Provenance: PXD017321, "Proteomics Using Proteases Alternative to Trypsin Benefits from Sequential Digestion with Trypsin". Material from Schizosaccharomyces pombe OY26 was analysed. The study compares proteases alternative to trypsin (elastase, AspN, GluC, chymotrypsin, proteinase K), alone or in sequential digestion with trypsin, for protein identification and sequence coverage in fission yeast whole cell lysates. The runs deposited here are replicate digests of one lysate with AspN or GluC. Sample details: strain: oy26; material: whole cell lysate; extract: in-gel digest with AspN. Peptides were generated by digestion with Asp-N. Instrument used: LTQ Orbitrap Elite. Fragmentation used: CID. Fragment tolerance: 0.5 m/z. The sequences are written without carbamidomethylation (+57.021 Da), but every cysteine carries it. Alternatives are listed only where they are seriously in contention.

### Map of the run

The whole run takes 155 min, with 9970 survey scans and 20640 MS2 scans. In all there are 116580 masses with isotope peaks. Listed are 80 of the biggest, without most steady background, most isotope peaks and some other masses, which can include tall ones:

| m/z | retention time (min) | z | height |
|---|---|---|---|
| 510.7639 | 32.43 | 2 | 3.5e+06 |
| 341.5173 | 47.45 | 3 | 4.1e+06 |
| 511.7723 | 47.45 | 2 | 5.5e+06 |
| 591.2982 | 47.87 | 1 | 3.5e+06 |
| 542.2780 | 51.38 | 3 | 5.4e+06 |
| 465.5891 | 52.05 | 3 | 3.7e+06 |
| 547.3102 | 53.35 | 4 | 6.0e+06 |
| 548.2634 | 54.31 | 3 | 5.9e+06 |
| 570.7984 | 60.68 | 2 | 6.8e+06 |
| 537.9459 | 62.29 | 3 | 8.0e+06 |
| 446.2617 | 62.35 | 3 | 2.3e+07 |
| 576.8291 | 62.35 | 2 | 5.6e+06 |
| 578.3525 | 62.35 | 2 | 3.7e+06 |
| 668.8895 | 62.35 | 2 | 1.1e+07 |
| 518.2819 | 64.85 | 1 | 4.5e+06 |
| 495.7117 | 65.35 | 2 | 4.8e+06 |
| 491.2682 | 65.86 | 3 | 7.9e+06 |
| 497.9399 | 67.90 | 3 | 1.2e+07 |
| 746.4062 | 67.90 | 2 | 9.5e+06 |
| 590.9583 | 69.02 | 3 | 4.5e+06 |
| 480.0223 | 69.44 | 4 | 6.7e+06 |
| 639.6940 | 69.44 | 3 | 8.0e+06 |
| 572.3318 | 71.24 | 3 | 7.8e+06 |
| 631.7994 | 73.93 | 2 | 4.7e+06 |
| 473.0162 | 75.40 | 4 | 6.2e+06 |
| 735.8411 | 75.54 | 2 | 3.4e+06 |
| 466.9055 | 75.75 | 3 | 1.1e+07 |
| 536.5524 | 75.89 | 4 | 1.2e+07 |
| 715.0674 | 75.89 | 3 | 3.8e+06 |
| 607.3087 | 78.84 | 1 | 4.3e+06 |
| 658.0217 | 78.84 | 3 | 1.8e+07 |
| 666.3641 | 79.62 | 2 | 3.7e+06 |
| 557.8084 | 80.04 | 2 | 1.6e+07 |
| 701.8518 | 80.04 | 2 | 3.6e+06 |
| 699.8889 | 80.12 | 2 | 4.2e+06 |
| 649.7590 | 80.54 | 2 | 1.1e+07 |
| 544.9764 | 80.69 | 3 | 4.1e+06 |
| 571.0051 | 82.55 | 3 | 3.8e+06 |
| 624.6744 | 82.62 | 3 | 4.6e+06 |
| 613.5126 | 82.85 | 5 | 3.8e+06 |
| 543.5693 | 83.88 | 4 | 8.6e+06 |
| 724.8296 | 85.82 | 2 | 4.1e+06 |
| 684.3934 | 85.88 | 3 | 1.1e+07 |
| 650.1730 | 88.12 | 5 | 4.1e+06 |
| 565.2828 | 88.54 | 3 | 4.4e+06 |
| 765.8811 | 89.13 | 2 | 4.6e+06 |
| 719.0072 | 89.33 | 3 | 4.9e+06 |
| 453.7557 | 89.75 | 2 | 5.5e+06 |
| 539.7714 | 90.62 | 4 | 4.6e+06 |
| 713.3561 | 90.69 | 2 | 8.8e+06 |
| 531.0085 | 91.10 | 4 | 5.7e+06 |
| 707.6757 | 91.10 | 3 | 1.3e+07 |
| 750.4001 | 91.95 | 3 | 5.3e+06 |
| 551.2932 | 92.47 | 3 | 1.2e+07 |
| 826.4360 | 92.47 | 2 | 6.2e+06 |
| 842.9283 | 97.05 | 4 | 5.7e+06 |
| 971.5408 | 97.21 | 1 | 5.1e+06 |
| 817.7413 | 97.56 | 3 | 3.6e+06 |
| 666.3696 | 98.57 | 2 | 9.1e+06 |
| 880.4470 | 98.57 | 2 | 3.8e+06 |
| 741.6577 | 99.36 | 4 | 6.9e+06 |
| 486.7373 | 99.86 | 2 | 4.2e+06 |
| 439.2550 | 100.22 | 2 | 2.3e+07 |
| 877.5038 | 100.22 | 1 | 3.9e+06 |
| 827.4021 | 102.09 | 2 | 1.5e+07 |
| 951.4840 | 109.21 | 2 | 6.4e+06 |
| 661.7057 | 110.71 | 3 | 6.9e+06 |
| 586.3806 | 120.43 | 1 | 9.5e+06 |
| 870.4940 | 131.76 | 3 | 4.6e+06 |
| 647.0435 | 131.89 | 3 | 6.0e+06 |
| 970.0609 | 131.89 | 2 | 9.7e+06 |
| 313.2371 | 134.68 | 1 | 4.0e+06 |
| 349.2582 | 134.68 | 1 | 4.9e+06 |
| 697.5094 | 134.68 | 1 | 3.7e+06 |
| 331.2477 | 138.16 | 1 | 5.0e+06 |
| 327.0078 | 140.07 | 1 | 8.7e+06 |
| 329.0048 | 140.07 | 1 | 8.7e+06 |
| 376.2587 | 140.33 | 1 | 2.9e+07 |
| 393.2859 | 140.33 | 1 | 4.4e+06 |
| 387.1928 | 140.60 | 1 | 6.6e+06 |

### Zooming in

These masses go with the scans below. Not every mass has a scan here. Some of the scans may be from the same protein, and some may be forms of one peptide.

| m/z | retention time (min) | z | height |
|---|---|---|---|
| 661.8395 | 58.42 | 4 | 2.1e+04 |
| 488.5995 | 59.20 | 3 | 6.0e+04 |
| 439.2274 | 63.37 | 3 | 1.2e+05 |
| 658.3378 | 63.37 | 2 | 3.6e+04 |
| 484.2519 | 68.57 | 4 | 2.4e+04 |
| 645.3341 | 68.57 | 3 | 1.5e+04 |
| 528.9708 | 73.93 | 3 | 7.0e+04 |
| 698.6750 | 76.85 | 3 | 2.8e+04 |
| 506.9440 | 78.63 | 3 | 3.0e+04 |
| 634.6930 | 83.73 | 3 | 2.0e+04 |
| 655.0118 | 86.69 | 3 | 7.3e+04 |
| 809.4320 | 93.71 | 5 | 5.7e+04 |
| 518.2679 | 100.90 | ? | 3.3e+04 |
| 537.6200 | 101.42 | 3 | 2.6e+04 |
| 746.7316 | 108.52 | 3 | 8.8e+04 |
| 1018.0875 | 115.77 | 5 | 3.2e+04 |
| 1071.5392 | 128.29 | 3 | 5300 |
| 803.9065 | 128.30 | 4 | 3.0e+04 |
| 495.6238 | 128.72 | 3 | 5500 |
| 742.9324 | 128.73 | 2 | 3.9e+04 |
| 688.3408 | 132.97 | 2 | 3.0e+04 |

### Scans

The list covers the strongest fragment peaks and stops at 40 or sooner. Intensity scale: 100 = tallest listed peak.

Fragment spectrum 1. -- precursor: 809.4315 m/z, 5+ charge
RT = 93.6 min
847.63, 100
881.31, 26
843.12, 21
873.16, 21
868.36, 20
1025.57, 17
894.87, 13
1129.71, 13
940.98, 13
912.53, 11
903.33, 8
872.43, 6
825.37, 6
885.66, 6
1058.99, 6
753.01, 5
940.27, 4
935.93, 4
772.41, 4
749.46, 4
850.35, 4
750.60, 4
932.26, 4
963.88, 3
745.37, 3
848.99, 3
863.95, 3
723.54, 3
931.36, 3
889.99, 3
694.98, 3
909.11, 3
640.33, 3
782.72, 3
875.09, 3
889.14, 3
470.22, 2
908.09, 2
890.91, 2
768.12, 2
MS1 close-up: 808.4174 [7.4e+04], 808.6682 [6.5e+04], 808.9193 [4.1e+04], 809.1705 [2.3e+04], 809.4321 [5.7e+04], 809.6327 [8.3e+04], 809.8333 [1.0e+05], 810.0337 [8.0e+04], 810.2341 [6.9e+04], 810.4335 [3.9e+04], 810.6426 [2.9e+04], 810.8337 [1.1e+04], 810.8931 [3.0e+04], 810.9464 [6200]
Peptide matches: unassigned

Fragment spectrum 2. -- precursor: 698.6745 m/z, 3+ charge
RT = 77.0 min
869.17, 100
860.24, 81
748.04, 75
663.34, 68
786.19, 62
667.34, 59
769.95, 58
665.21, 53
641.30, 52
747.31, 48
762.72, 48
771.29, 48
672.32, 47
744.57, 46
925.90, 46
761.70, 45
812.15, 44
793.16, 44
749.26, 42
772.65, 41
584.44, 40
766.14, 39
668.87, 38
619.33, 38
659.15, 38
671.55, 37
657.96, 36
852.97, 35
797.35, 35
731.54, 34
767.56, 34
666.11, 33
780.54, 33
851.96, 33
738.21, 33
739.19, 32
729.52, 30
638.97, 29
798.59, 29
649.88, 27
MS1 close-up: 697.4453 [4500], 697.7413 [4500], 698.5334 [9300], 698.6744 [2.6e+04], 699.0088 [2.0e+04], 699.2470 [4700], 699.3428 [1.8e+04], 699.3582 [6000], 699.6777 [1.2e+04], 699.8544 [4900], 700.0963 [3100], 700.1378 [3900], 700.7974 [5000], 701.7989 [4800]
Peptide matches: {"DEINEVLNKYQETQRQS": "very strong"}
From: Probable proteasome subunit alpha type-3 (SPAC13C5.01c, Q09682)
Annotated peaks:
869.17, 100 <y14^2+>
860.24, 81 <?>
748.04, 75 <?>
663.34, 68 <?>
786.19, 62 <?>
667.34, 59 <?>
769.95, 58 <?>
665.21, 53 <?>
641.30, 52 <y10^2+>
747.31, 48 <y12^2+>
762.72, 48 <?>
771.29, 48 <?>
672.32, 47 <?>
744.57, 46 <?>
925.90, 46 <?>
761.70, 45 <?>
812.15, 44 <y13^2+>
793.16, 44 <?>
749.26, 42 <?>
772.65, 41 <?>
584.44, 40 <y9^2+>
766.14, 39 <?>
668.87, 38 <?>
619.33, 38 <y5>
659.15, 38 <?>
671.55, 37 <?>
657.96, 36 <?>
852.97, 35 <b14^2+>
797.35, 35 <?>
731.54, 34 <?>
767.56, 34 <?>
666.11, 33 <?>
780.54, 33 <?>
851.96, 33 <?>
738.21, 33 <?>
739.19, 32 <?>
729.52, 30 <?>
638.97, 29 <?>
798.59, 29 <?>
649.88, 27 <?>

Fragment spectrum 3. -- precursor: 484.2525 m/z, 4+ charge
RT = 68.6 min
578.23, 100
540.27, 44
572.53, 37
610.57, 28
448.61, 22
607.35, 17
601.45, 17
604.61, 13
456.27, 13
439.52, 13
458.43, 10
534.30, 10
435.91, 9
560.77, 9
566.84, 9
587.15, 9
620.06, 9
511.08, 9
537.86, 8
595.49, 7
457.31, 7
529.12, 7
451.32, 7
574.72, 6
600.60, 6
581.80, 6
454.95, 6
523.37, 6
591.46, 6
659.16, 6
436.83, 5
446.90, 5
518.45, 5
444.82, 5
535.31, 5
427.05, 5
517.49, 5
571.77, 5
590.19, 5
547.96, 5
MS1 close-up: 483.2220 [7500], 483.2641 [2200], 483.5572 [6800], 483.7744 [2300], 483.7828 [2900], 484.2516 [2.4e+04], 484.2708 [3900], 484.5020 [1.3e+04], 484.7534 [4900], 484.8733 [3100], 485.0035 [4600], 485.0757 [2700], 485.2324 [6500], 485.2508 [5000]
Peptide matches: {"DSNSLTHEKIEFATITK": "strong"}
From: Probable proteasome subunit alpha type-3 (SPAC13C5.01c, Q09682)
Annotated peaks:
578.23, 100 <y15^3+>
540.27, 44 <y14^3+>
572.53, 37 <?>
610.57, 28 <?>
448.61, 22 <?>
607.35, 17 <?>
601.45, 17 <?>
604.61, 13 <?>
456.27, 13 <?>
439.52, 13 <?>
458.43, 10 <?>
534.30, 10 <?>
435.91, 9 <?>
560.77, 9 <?>
566.84, 9 <?>
587.15, 9 <?>
620.06, 9 <?>
511.08, 9 <?>
537.86, 8 <?>
595.49, 7 <?>
457.31, 7 <?>
529.12, 7 <?>
451.32, 7 <?>
574.72, 6 <?>
600.60, 6 <?>
581.80, 6 <?>
454.95, 6 <?>
523.37, 6 <?>
591.46, 6 <?>
659.16, 6 <?>
436.83, 5 <?>
446.90, 5 <?>
518.45, 5 <?>
444.82, 5 <?>
535.31, 5 <?>
427.05, 5 <?>
517.49, 5 <?>
571.77, 5 <?>
590.19, 5 <?>
547.96, 5 <?>

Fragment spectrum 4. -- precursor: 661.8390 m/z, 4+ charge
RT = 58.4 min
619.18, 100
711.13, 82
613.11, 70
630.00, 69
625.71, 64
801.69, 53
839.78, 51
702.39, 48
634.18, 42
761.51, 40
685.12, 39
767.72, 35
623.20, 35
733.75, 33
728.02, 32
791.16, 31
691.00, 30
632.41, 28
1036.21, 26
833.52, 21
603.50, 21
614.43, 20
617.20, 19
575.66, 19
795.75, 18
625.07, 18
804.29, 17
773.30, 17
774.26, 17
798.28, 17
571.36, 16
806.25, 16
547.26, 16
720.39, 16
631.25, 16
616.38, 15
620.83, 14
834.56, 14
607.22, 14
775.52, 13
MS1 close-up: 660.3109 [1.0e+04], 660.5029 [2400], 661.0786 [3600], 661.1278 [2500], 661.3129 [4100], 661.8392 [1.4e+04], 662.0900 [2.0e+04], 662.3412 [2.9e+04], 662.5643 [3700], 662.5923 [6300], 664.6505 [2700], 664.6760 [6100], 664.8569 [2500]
Peptide matches: {"[Acetyl]-SSETKSEFGTKSAWLYNRTGKPK": "weak"}
From: Zinc-type alcohol dehydrogenase-like protein C16A3.02c (SPBC16A3.02c, O42909), if the peptide is right
Annotated peaks:
619.18, 100 <?>
711.13, 82 <y12^2+>
613.11, 70 <b11^2+>
630.00, 69 <?>
625.71, 64 <?>
801.69, 53 <?>
839.78, 51 <?>
702.39, 48 <?>
634.18, 42 <?>
761.51, 40 <?>
685.12, 39 <?>
767.72, 35 <?>
623.20, 35 <?>
733.75, 33 <?>
728.02, 32 <?>
791.16, 31 <b7>
691.00, 30 <y18^3+>
632.41, 28 <?>
1036.21, 26 <?>
833.52, 21 <?>
603.50, 21 <?>
614.43, 20 <?>
617.20, 19 <?>
575.66, 19 <?>
795.75, 18 <?>
625.07, 18 <?>
804.29, 17 <?>
773.30, 17 <b7-18>
774.26, 17 <?>
798.28, 17 <?>
571.36, 16 <?>
806.25, 16 <?>
547.26, 16 <a5>
720.39, 16 <?>
631.25, 16 <?>
616.38, 15 <?>
620.83, 14 <?>
834.56, 14 <?>
607.22, 14 <?>
775.52, 13 <?>

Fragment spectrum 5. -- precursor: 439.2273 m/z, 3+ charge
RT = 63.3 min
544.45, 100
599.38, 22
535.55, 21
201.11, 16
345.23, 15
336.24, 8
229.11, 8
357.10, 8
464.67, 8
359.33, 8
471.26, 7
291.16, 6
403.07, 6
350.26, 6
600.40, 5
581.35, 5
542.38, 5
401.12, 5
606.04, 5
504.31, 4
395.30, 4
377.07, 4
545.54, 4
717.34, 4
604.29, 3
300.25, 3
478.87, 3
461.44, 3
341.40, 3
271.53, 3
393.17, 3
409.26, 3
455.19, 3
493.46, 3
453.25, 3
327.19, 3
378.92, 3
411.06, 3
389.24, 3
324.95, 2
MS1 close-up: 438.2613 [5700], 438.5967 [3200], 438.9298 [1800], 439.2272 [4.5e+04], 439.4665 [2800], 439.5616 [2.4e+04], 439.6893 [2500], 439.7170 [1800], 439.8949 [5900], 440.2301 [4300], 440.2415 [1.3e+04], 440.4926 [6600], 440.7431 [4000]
Peptide matches: {"DLCKSLGATHTL": "very strong"}
From: Zinc-type alcohol dehydrogenase-like protein C16A3.02c (SPBC16A3.02c, O42909)
Annotated peaks:
544.45, 100 <y10^2+>
599.38, 22 <y6>
535.55, 21 <y10-18^2+>
201.11, 16 <a2>
345.23, 15 <?>
336.24, 8 <?>
229.11, 8 <b2>
357.10, 8 <?>
464.67, 8 <?>
359.33, 8 <b6^2+>
471.26, 7 <y4>
291.16, 6 <?>
403.07, 6 <?>
350.26, 6 <?>
600.40, 5 <y6 M+1>
581.35, 5 <?>
542.38, 5 <?>
401.12, 5 <?>
606.04, 5 <?>
504.31, 4 <?>
395.30, 4 <?>
377.07, 4 <?>
545.54, 4 <?>
717.34, 4 <b6>
604.29, 3 <b5>
300.25, 3 <y6^2+>
478.87, 3 <?>
461.44, 3 <?>
341.40, 3 <?>
271.53, 3 <?>
393.17, 3 <?>
409.26, 3 <?>
455.19, 3 <?>
493.46, 3 <?>
453.25, 3 <y4-18>
327.19, 3 <?>
378.92, 3 <?>
411.06, 3 <?>
389.24, 3 <b3>
324.95, 2 <?>

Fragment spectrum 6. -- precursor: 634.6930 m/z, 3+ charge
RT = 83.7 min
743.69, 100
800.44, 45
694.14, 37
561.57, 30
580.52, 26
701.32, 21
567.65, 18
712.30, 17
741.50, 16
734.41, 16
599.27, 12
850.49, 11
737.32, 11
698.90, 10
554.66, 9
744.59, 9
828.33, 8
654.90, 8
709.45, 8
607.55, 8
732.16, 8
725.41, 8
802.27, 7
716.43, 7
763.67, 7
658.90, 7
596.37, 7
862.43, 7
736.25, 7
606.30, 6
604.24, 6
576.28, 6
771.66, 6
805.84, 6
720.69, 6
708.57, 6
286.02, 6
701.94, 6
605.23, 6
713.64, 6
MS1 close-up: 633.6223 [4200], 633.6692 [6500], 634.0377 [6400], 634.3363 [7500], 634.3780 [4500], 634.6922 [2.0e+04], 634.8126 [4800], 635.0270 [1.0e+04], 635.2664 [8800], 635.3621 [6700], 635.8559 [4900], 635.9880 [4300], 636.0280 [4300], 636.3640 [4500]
Peptide matches: {"DSTIVFPRPLTRLVKC": "strong"}
From: Vesicle-associated membrane protein-associated protein scs22 (scs22, Q10484)
Annotated peaks:
743.69, 100 <y12^2+>
800.44, 45 <y13^2+>
694.14, 37 <y11^2+>
561.57, 30 <y14-18^3+>
580.52, 26 <?>
701.32, 21 <?>
567.65, 18 <y14^3+>
712.30, 17 <?>
741.50, 16 <?>
734.41, 16 <y12-18^2+>
599.27, 12 <?>
850.49, 11 <y14^2+>
737.32, 11 <?>
698.90, 10 <?>
554.66, 9 <?>
744.59, 9 <?>
828.33, 8 <?>
654.90, 8 <?>
709.45, 8 <?>
607.55, 8 <?>
732.16, 8 <?>
725.41, 8 <?>
802.27, 7 <?>
716.43, 7 <?>
763.67, 7 <?>
658.90, 7 <?>
596.37, 7 <?>
862.43, 7 <b15^2+>
736.25, 7 <?>
606.30, 6 <?>
604.24, 6 <?>
576.28, 6 <?>
771.66, 6 <?>
805.84, 6 <?>
720.69, 6 <?>
708.57, 6 <?>
286.02, 6 <b3-18>
701.94, 6 <?>
605.23, 6 <?>
713.64, 6 <?>

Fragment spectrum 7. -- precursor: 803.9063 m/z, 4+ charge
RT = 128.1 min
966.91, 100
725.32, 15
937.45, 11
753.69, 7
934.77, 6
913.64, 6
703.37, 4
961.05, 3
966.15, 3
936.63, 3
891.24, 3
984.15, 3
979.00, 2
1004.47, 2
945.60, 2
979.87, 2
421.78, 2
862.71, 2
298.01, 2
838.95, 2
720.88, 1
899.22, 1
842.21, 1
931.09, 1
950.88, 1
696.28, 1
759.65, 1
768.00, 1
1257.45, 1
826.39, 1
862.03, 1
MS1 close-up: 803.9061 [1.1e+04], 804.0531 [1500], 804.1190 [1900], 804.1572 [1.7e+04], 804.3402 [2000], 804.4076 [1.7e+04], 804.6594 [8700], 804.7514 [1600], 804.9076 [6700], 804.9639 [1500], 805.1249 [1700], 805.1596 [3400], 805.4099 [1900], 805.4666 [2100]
Peptide matches: {"DSLPESAFYM[Oxidation]VGSIDDAVKKAEKIAQELAA": "strong"}
From: ATP synthase subunit beta, mitochondrial (atp2, P22068)
Annotated peaks:
966.91, 100 <y27^3+>
725.32, 15 <?>
937.45, 11 <b26^3+>
753.69, 7 <?>
934.77, 6 <?>
913.64, 6 <?>
703.37, 4 <?>
961.05, 3 <?>
966.15, 3 <?>
936.63, 3 <?>
891.24, 3 <y25^3+>
984.15, 3 <?>
979.00, 2 <y19^2+>
1004.47, 2 <y28^3+>
945.60, 2 <?>
979.87, 2 <?>
421.78, 2 <?>
862.71, 2 <?>
298.01, 2 <?>
838.95, 2 <?>
720.88, 1 <?>
899.22, 1 <?>
842.21, 1 <?>
931.09, 1 <?>
950.88, 1 <?>
696.28, 1 <?>
759.65, 1 <?>
768.00, 1 <?>
1257.45, 1 <?>
826.39, 1 <?>
862.03, 1 <?>

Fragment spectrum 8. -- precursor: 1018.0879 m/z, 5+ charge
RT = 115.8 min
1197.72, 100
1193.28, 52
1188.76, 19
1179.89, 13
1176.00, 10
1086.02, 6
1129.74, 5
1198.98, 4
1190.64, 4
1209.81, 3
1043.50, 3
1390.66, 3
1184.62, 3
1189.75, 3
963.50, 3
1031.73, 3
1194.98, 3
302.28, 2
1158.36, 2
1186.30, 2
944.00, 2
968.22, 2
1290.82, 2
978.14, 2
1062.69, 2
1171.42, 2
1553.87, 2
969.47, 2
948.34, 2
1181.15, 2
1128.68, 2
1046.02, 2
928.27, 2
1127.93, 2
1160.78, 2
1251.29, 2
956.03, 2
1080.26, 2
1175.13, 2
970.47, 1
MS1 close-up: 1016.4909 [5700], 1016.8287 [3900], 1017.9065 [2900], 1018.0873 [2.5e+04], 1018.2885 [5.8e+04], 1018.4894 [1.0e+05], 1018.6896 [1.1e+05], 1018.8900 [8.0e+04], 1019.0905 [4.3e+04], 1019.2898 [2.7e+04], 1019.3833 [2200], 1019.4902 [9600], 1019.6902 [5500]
Peptide matches: unknown

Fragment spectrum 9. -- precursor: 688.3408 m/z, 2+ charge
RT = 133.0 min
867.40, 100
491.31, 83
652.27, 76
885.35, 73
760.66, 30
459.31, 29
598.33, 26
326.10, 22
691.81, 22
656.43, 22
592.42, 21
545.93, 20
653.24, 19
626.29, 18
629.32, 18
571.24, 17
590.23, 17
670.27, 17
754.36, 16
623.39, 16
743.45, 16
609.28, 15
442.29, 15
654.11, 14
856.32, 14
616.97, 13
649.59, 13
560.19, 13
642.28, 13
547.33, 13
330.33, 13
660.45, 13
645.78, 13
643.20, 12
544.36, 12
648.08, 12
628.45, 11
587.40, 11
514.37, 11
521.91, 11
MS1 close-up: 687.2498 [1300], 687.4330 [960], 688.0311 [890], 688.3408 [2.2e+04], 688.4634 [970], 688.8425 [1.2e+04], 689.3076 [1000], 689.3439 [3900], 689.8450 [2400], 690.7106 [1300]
Peptide matches: {"[Acetyl]-SAQIENSIPLDF": "strong"}
From: Ribosome biogenesis regulatory protein homolog (SPBC29A3.16, O59678)
Annotated peaks:
867.40, 100 <b8-18>
491.31, 83 <y4>
652.27, 76 <?>
885.35, 73 <b8>
760.66, 30 <?>
459.31, 29 <?>
598.33, 26 <?>
326.10, 22 <?>
691.81, 22 <?>
656.43, 22 <?>
592.42, 21 <?>
545.93, 20 <?>
653.24, 19 <?>
626.29, 18 <?>
629.32, 18 <?>
571.24, 17 <b5>
590.23, 17 <?>
670.27, 17 <?>
754.36, 16 <b7-18>
623.39, 16 <?>
743.45, 16 <?>
609.28, 15 <?>
442.29, 15 <b4>
654.11, 14 <?>
856.32, 14 <?>
616.97, 13 <?>
649.59, 13 <?>
560.19, 13 <?>
642.28, 13 <?>
547.33, 13 <?>
330.33, 13 <?>
660.45, 13 <?>
645.78, 13 <?>
643.20, 12 <?>
544.36, 12 <?>
648.08, 12 <?>
628.45, 11 <?>
587.40, 11 <?>
514.37, 11 <?>
521.91, 11 <?>

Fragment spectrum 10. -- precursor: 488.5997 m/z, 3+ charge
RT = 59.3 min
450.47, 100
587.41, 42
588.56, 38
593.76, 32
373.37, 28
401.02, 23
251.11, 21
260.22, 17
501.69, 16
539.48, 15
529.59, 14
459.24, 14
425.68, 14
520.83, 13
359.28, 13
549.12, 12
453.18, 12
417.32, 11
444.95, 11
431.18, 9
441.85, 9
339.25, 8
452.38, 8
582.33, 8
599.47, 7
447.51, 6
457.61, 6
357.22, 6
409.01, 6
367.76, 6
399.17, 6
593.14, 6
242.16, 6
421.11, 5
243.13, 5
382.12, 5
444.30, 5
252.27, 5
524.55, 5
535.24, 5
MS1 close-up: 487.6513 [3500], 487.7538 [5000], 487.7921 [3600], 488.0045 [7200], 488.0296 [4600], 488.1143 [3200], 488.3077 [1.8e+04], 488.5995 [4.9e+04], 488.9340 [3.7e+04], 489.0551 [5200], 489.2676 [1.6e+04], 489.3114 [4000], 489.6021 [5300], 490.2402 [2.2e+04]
Peptide matches: {"DYKKDNLVERLA": "strong"}
From: Zinc-type alcohol dehydrogenase-like protein C16A3.02c (SPBC16A3.02c, O42909)
Annotated peaks:
450.47, 100 <y11^3+>
587.41, 42 <y5>
588.56, 38 <?>
593.76, 32 <y10^2+>
373.37, 28 <?>
401.02, 23 <?>
251.11, 21 <a2>
260.22, 17 <?>
501.69, 16 <?>
539.48, 15 <?>
529.59, 14 <y9^2+>
459.24, 14 <b11^3+>
425.68, 14 <?>
520.83, 13 <?>
359.28, 13 <y3>
549.12, 12 <?>
453.18, 12 <?>
417.32, 11 <?>
444.95, 11 <?>
431.18, 9 <?>
441.85, 9 <?>
339.25, 8 <?>
452.38, 8 <?>
582.33, 8 <?>
599.47, 7 <?>
447.51, 6 <?>
457.61, 6 <?>
357.22, 6 <?>
409.01, 6 <?>
367.76, 6 <?>
399.17, 6 <?>
593.14, 6 <?>
242.16, 6 <?>
421.11, 5 <?>
243.13, 5 <?>
382.12, 5 <?>
444.30, 5 <?>
252.27, 5 <?>
524.55, 5 <?>
535.24, 5 <b4>

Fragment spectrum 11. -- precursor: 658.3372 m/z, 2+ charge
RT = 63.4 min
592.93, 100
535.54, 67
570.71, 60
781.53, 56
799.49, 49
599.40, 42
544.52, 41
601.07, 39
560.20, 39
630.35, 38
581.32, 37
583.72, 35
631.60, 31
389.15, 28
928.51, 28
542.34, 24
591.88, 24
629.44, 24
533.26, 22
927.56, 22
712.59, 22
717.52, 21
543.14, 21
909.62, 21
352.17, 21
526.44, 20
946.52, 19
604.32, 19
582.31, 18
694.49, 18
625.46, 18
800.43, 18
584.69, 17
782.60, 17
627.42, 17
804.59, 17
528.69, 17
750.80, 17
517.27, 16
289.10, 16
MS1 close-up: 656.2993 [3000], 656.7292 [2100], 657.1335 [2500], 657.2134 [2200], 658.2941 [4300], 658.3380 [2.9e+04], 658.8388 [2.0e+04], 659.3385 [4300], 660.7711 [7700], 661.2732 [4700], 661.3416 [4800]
The same neutral mass as scan 5, at another charge and at about the same time. Recurring here: scan 5's b3, b5, b6, y6 and y10^2+.
Peptide matches: {"DLCKSLGATHTL": "very strong"}
From: Zinc-type alcohol dehydrogenase-like protein C16A3.02c (SPBC16A3.02c, O42909)
Annotated peaks:
592.93, 100 <b11^2+>
535.54, 67 <?>
570.71, 60 <?>
781.53, 56 <?>
799.49, 49 <y8>
599.40, 42 <y6>
544.52, 41 <y10^2+>
601.07, 39 <y11^2+>
560.20, 39 <?>
630.35, 38 <?>
581.32, 37 <?>
583.72, 35 <?>
631.60, 31 <?>
389.15, 28 <b3>
928.51, 28 <b9-18>
542.34, 24 <y5>
591.88, 24 <?>
629.44, 24 <?>
533.26, 22 <?>
927.56, 22 <y9>
712.59, 22 <y7>
717.52, 21 <b6>
543.14, 21 <?>
909.62, 21 <?>
352.17, 21 <?>
526.44, 20 <?>
946.52, 19 <b9>
604.32, 19 <b5>
582.31, 18 <?>
694.49, 18 <y7-18>
625.46, 18 <?>
800.43, 18 <y8 M+1>
584.69, 17 <?>
782.60, 17 <?>
627.42, 17 <?>
804.59, 17 <?>
528.69, 17 <?>
750.80, 17 <?>
517.27, 16 <b4>
289.10, 16 <?>

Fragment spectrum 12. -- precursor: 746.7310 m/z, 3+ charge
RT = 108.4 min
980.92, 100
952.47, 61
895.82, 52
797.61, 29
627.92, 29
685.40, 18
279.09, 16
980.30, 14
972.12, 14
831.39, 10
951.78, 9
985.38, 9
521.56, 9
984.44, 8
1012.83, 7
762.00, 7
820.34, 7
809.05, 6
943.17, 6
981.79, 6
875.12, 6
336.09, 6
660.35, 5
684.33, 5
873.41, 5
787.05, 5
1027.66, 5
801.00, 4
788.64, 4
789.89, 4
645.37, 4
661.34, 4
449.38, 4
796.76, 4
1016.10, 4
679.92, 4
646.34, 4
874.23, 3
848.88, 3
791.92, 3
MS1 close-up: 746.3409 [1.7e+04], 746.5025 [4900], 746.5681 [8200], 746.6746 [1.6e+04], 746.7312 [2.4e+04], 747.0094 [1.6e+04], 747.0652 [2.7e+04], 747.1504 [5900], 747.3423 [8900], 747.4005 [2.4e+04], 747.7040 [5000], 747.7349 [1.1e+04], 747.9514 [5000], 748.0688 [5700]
Peptide matches: {"DVLYLEKGLHIPNPAELGPY": "strong"}
From: Zinc-type alcohol dehydrogenase-like protein C16A3.02c (SPBC16A3.02c, O42909)
Annotated peaks:
980.92, 100 <b18^2+>
952.47, 61 <b17^2+>
895.82, 52 <b16^2+>
797.61, 29 <?>
627.92, 29 <?>
685.40, 18 <?>
279.09, 16 <y2>
980.30, 14 <?>
972.12, 14 <?>
831.39, 10 <b15^2+>
951.78, 9 <?>
985.38, 9 <?>
521.56, 9 <?>
984.44, 8 <?>
1012.83, 7 <y18^2+>
762.00, 7 <?>
820.34, 7 <?>
809.05, 6 <?>
943.17, 6 <?>
981.79, 6 <?>
875.12, 6 <?>
336.09, 6 <y3>
660.35, 5 <?>
684.33, 5 <?>
873.41, 5 <?>
787.05, 5 <?>
1027.66, 5 <?>
801.00, 4 <?>
788.64, 4 <?>
789.89, 4 <?>
645.37, 4 <?>
661.34, 4 <?>
449.38, 4 <y4>
796.76, 4 <?>
1016.10, 4 <?>
679.92, 4 <?>
646.34, 4 <?>
874.23, 3 <?>
848.88, 3 <?>
791.92, 3 <?>

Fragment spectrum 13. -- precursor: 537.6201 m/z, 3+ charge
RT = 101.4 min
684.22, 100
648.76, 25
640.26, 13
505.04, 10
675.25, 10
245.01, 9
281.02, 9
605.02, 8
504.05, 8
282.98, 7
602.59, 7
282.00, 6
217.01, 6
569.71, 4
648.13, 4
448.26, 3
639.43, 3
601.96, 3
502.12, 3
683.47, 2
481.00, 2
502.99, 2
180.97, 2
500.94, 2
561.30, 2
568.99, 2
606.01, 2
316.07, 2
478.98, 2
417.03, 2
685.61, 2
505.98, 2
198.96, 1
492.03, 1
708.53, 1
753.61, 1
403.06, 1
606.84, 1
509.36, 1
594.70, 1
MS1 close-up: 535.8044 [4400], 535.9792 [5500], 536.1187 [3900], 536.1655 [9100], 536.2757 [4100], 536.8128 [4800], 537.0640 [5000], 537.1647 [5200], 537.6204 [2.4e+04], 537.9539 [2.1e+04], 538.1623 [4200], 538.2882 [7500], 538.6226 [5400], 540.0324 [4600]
Peptide matches: {"DEASAMAVKFLSKTL": "very strong"}
From: Probable proteasome subunit alpha type-3 (SPAC13C5.01c, Q09682)
Annotated peaks:
684.22, 100 <y13^2+>
648.76, 25 <y12^2+>
640.26, 13 <?>
505.04, 10 <?>
675.25, 10 <y13-18^2+ or y13-17^2+>
245.01, 9 <b2>
281.02, 9 <y5^2+>
605.02, 8 <y11^2+ or b6>
504.05, 8 <y9^2+>
282.98, 7 <?>
602.59, 7 <?>
282.00, 6 <?>
217.01, 6 <a2>
569.71, 4 <?>
648.13, 4 <?>
448.26, 3 <y4>
639.43, 3 <y12-18^2+>
601.96, 3 <?>
502.12, 3 <?>
683.47, 2 <?>
481.00, 2 <?>
502.99, 2 <?>
180.97, 2 <?>
500.94, 2 <?>
561.30, 2 <y5>
568.99, 2 <?>
606.01, 2 <?>
316.07, 2 <?>
478.98, 2 <?>
417.03, 2 <?>
685.61, 2 <?>
505.98, 2 <?>
198.96, 1 <?>
492.03, 1 <?>
708.53, 1 <?>
753.61, 1 <?>
403.06, 1 <?>
606.84, 1 <?>
509.36, 1 <?>
594.70, 1 <?>

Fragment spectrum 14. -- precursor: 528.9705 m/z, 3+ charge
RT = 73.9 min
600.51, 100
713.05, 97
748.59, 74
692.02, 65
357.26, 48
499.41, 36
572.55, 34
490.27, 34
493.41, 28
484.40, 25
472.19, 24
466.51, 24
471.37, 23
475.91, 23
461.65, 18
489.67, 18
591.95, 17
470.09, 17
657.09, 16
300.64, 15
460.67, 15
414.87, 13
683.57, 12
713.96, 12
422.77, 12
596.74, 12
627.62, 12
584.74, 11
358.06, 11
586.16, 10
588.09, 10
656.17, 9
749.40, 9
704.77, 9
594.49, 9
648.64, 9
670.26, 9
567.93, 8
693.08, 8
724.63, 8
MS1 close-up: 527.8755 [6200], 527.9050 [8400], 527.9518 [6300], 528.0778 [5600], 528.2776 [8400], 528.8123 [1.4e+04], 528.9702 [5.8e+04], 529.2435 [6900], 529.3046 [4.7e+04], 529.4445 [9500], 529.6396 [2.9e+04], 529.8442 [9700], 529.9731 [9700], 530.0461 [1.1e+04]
Peptide matches: {"DAVKKAEKIAQELAA": "strong"}
From: ATP synthase subunit beta, mitochondrial (atp2, P22068)
Annotated peaks:
600.51, 100 <?>
713.05, 97 <b13^2+>
748.59, 74 <b14^2+>
692.02, 65 <?>
357.26, 48 <?>
499.41, 36 <b14^3+>
572.55, 34 <?>
490.27, 34 <?>
493.41, 28 <?>
484.40, 25 <?>
472.19, 24 <?>
466.51, 24 <?>
471.37, 23 <?>
475.91, 23 <?>
461.65, 18 <?>
489.67, 18 <?>
591.95, 17 <b11^2+>
470.09, 17 <?>
657.09, 16 <?>
300.64, 15 <?>
460.67, 15 <?>
414.87, 13 <?>
683.57, 12 <?>
713.96, 12 <?>
422.77, 12 <?>
596.74, 12 <?>
627.62, 12 <?>
584.74, 11 <?>
358.06, 11 <?>
586.16, 10 <?>
588.09, 10 <?>
656.17, 9 <?>
749.40, 9 <?>
704.77, 9 <?>
594.49, 9 <?>
648.64, 9 <?>
670.26, 9 <?>
567.93, 8 <?>
693.08, 8 <?>
724.63, 8 <?>

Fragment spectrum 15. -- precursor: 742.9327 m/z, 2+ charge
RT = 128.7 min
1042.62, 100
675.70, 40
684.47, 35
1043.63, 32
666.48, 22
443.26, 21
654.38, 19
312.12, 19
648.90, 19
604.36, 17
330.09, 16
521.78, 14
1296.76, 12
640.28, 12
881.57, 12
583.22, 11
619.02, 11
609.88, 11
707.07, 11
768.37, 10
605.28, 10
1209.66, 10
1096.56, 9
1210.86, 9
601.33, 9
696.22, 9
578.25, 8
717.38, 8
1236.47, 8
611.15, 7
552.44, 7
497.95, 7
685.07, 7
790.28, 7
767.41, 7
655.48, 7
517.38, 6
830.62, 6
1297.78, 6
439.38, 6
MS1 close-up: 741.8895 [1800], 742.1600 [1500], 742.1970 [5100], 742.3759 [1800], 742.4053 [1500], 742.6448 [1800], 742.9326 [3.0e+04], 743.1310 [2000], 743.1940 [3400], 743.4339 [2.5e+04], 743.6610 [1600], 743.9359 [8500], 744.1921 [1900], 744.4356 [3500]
Peptide matches: {"DTLLPDLISKLSAV": "very strong"}
From: Importin-alpha re-exporter (kap109, O13671)
Annotated peaks:
1042.62, 100 <y10>
675.70, 40 <?>
684.47, 35 <b13^2+>
1043.63, 32 <y10 M+1>
666.48, 22 <?>
443.26, 21 <b4>
654.38, 19 <?>
312.12, 19 <b3-18>
648.90, 19 <b12^2+>
604.36, 17 <y6>
330.09, 16 <b3>
521.78, 14 <y10^2+>
1296.76, 12 <b12>
640.28, 12 <?>
881.57, 12 <b8>
583.22, 11 <?>
619.02, 11 <?>
609.88, 11 <?>
707.07, 11 <?>
768.37, 10 <b7>
605.28, 10 <?>
1209.66, 10 <b11>
1096.56, 9 <b10>
1210.86, 9 <b11 M+1>
601.33, 9 <?>
696.22, 9 <?>
578.25, 8 <y11^2+>
717.38, 8 <y7>
1236.47, 8 <?>
611.15, 7 <?>
552.44, 7 <?>
497.95, 7 <?>
685.07, 7 <?>
790.28, 7 <?>
767.41, 7 <?>
655.48, 7 <?>
517.38, 6 <y5>
830.62, 6 <y8>
1297.78, 6 <b12 M+1>
439.38, 6 <?>

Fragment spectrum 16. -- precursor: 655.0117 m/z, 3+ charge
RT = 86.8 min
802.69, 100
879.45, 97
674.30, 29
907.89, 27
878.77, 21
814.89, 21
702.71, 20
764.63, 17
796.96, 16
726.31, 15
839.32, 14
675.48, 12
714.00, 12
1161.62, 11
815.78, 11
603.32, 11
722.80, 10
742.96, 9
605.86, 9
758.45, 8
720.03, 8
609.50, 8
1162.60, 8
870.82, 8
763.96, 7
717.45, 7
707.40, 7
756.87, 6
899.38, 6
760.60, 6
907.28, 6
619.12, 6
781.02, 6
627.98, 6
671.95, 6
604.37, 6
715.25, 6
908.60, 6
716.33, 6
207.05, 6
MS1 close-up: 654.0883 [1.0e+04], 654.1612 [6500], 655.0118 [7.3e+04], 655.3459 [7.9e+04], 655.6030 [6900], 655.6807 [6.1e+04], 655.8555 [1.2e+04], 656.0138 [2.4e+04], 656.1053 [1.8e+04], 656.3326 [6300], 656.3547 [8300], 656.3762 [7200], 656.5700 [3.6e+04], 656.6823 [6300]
Peptide matches: {"DKFLVQSTELKPELQGM": "strong"}
From: Vesicle-associated membrane protein-associated protein scs22 (scs22, Q10484)
Annotated peaks:
802.69, 100 <y7>
879.45, 97 <b15^2+>
674.30, 29 <y6>
907.89, 27 <b16^2+>
878.77, 21 <?>
814.89, 21 <b14^2+>
702.71, 20 <?>
764.63, 17 <?>
796.96, 16 <?>
726.31, 15 <?>
839.32, 14 <?>
675.48, 12 <y6 M+1>
714.00, 12 <?>
1161.62, 11 <b10>
815.78, 11 <?>
603.32, 11 <b5>
722.80, 10 <?>
742.96, 9 <?>
605.86, 9 <?>
758.45, 8 <b13^2+>
720.03, 8 <?>
609.50, 8 <?>
1162.60, 8 <b10 M+1>
870.82, 8 <?>
763.96, 7 <?>
717.45, 7 <?>
707.40, 7 <?>
756.87, 6 <?>
899.38, 6 <?>
760.60, 6 <?>
907.28, 6 <?>
619.12, 6 <?>
781.02, 6 <?>
627.98, 6 <?>
671.95, 6 <y12-18^2+>
604.37, 6 <?>
715.25, 6 <?>
908.60, 6 <?>
716.33, 6 <?>
207.05, 6 <y2>

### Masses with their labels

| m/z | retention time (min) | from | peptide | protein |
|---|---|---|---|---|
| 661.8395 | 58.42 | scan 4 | [Acetyl]-SSETKSEFGTKSAWLYNRTGKPK (uncertain) | SPBC16A3.02c, if the peptide is right |
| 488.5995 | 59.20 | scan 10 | DYKKDNLVERLA | SPBC16A3.02c |
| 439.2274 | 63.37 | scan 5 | DLCKSLGATHTL | SPBC16A3.02c |
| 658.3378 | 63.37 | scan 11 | DLCKSLGATHTL | SPBC16A3.02c |
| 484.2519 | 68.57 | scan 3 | DSNSLTHEKIEFATITK | SPAC13C5.01c |
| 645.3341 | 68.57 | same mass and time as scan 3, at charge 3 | DSNSLTHEKIEFATITK | SPAC13C5.01c |
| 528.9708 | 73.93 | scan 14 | DAVKKAEKIAQELAA | atp2 |
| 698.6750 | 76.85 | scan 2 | DEINEVLNKYQETQRQS | SPAC13C5.01c |
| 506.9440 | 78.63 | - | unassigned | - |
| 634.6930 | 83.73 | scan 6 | DSTIVFPRPLTRLVKC | scs22 |
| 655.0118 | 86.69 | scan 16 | DKFLVQSTELKPELQGM | scs22 |
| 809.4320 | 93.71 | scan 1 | unassigned | - |
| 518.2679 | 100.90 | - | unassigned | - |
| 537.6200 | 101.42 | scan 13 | DEASAMAVKFLSKTL | SPAC13C5.01c |
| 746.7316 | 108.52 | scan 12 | DVLYLEKGLHIPNPAELGPY | SPBC16A3.02c |
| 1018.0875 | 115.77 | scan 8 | unassigned | - |
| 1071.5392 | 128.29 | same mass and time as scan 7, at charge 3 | DSLPESAFYM[Oxidation]VGSIDDAVKKAEKIAQELAA | atp2 |
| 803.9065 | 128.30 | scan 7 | DSLPESAFYM[Oxidation]VGSIDDAVKKAEKIAQELAA | atp2 |
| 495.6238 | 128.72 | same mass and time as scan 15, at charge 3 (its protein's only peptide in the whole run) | DTLLPDLISKLSAV | kap109 (rests on one peptide) |
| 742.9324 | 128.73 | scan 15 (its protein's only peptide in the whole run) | DTLLPDLISKLSAV | kap109 (rests on one peptide) |
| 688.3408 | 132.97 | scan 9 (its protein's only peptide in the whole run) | [Acetyl]-SAQIENSIPLDF | SPBC29A3.16 (rests on one peptide) |

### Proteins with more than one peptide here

- Scans 2, 3 and 13: 3 peptides of Probable proteasome subunit alpha type-3 (SPAC13C5.01c, Q09682). These scans cover residues 186-217 and 232-248 of its 248 residues.
- Scans 5, 10, 11 and 12: 3 peptides of Zinc-type alcohol dehydrogenase-like protein C16A3.02c (SPBC16A3.02c, O42909). These scans cover residues 25-44 and 203-226 of its 347 residues. Scan 4 may belong here too.
- Scans 6 and 16: 2 peptides of Vesicle-associated membrane protein-associated protein scs22 (scs22, Q10484). These scans cover residues 6-21 and 81-97 of its 319 residues.
- Scans 7 and 14: 2 peptides of ATP synthase subunit beta, mitochondrial (atp2, P22068). These scans cover residues 496-525 of its 525 residues.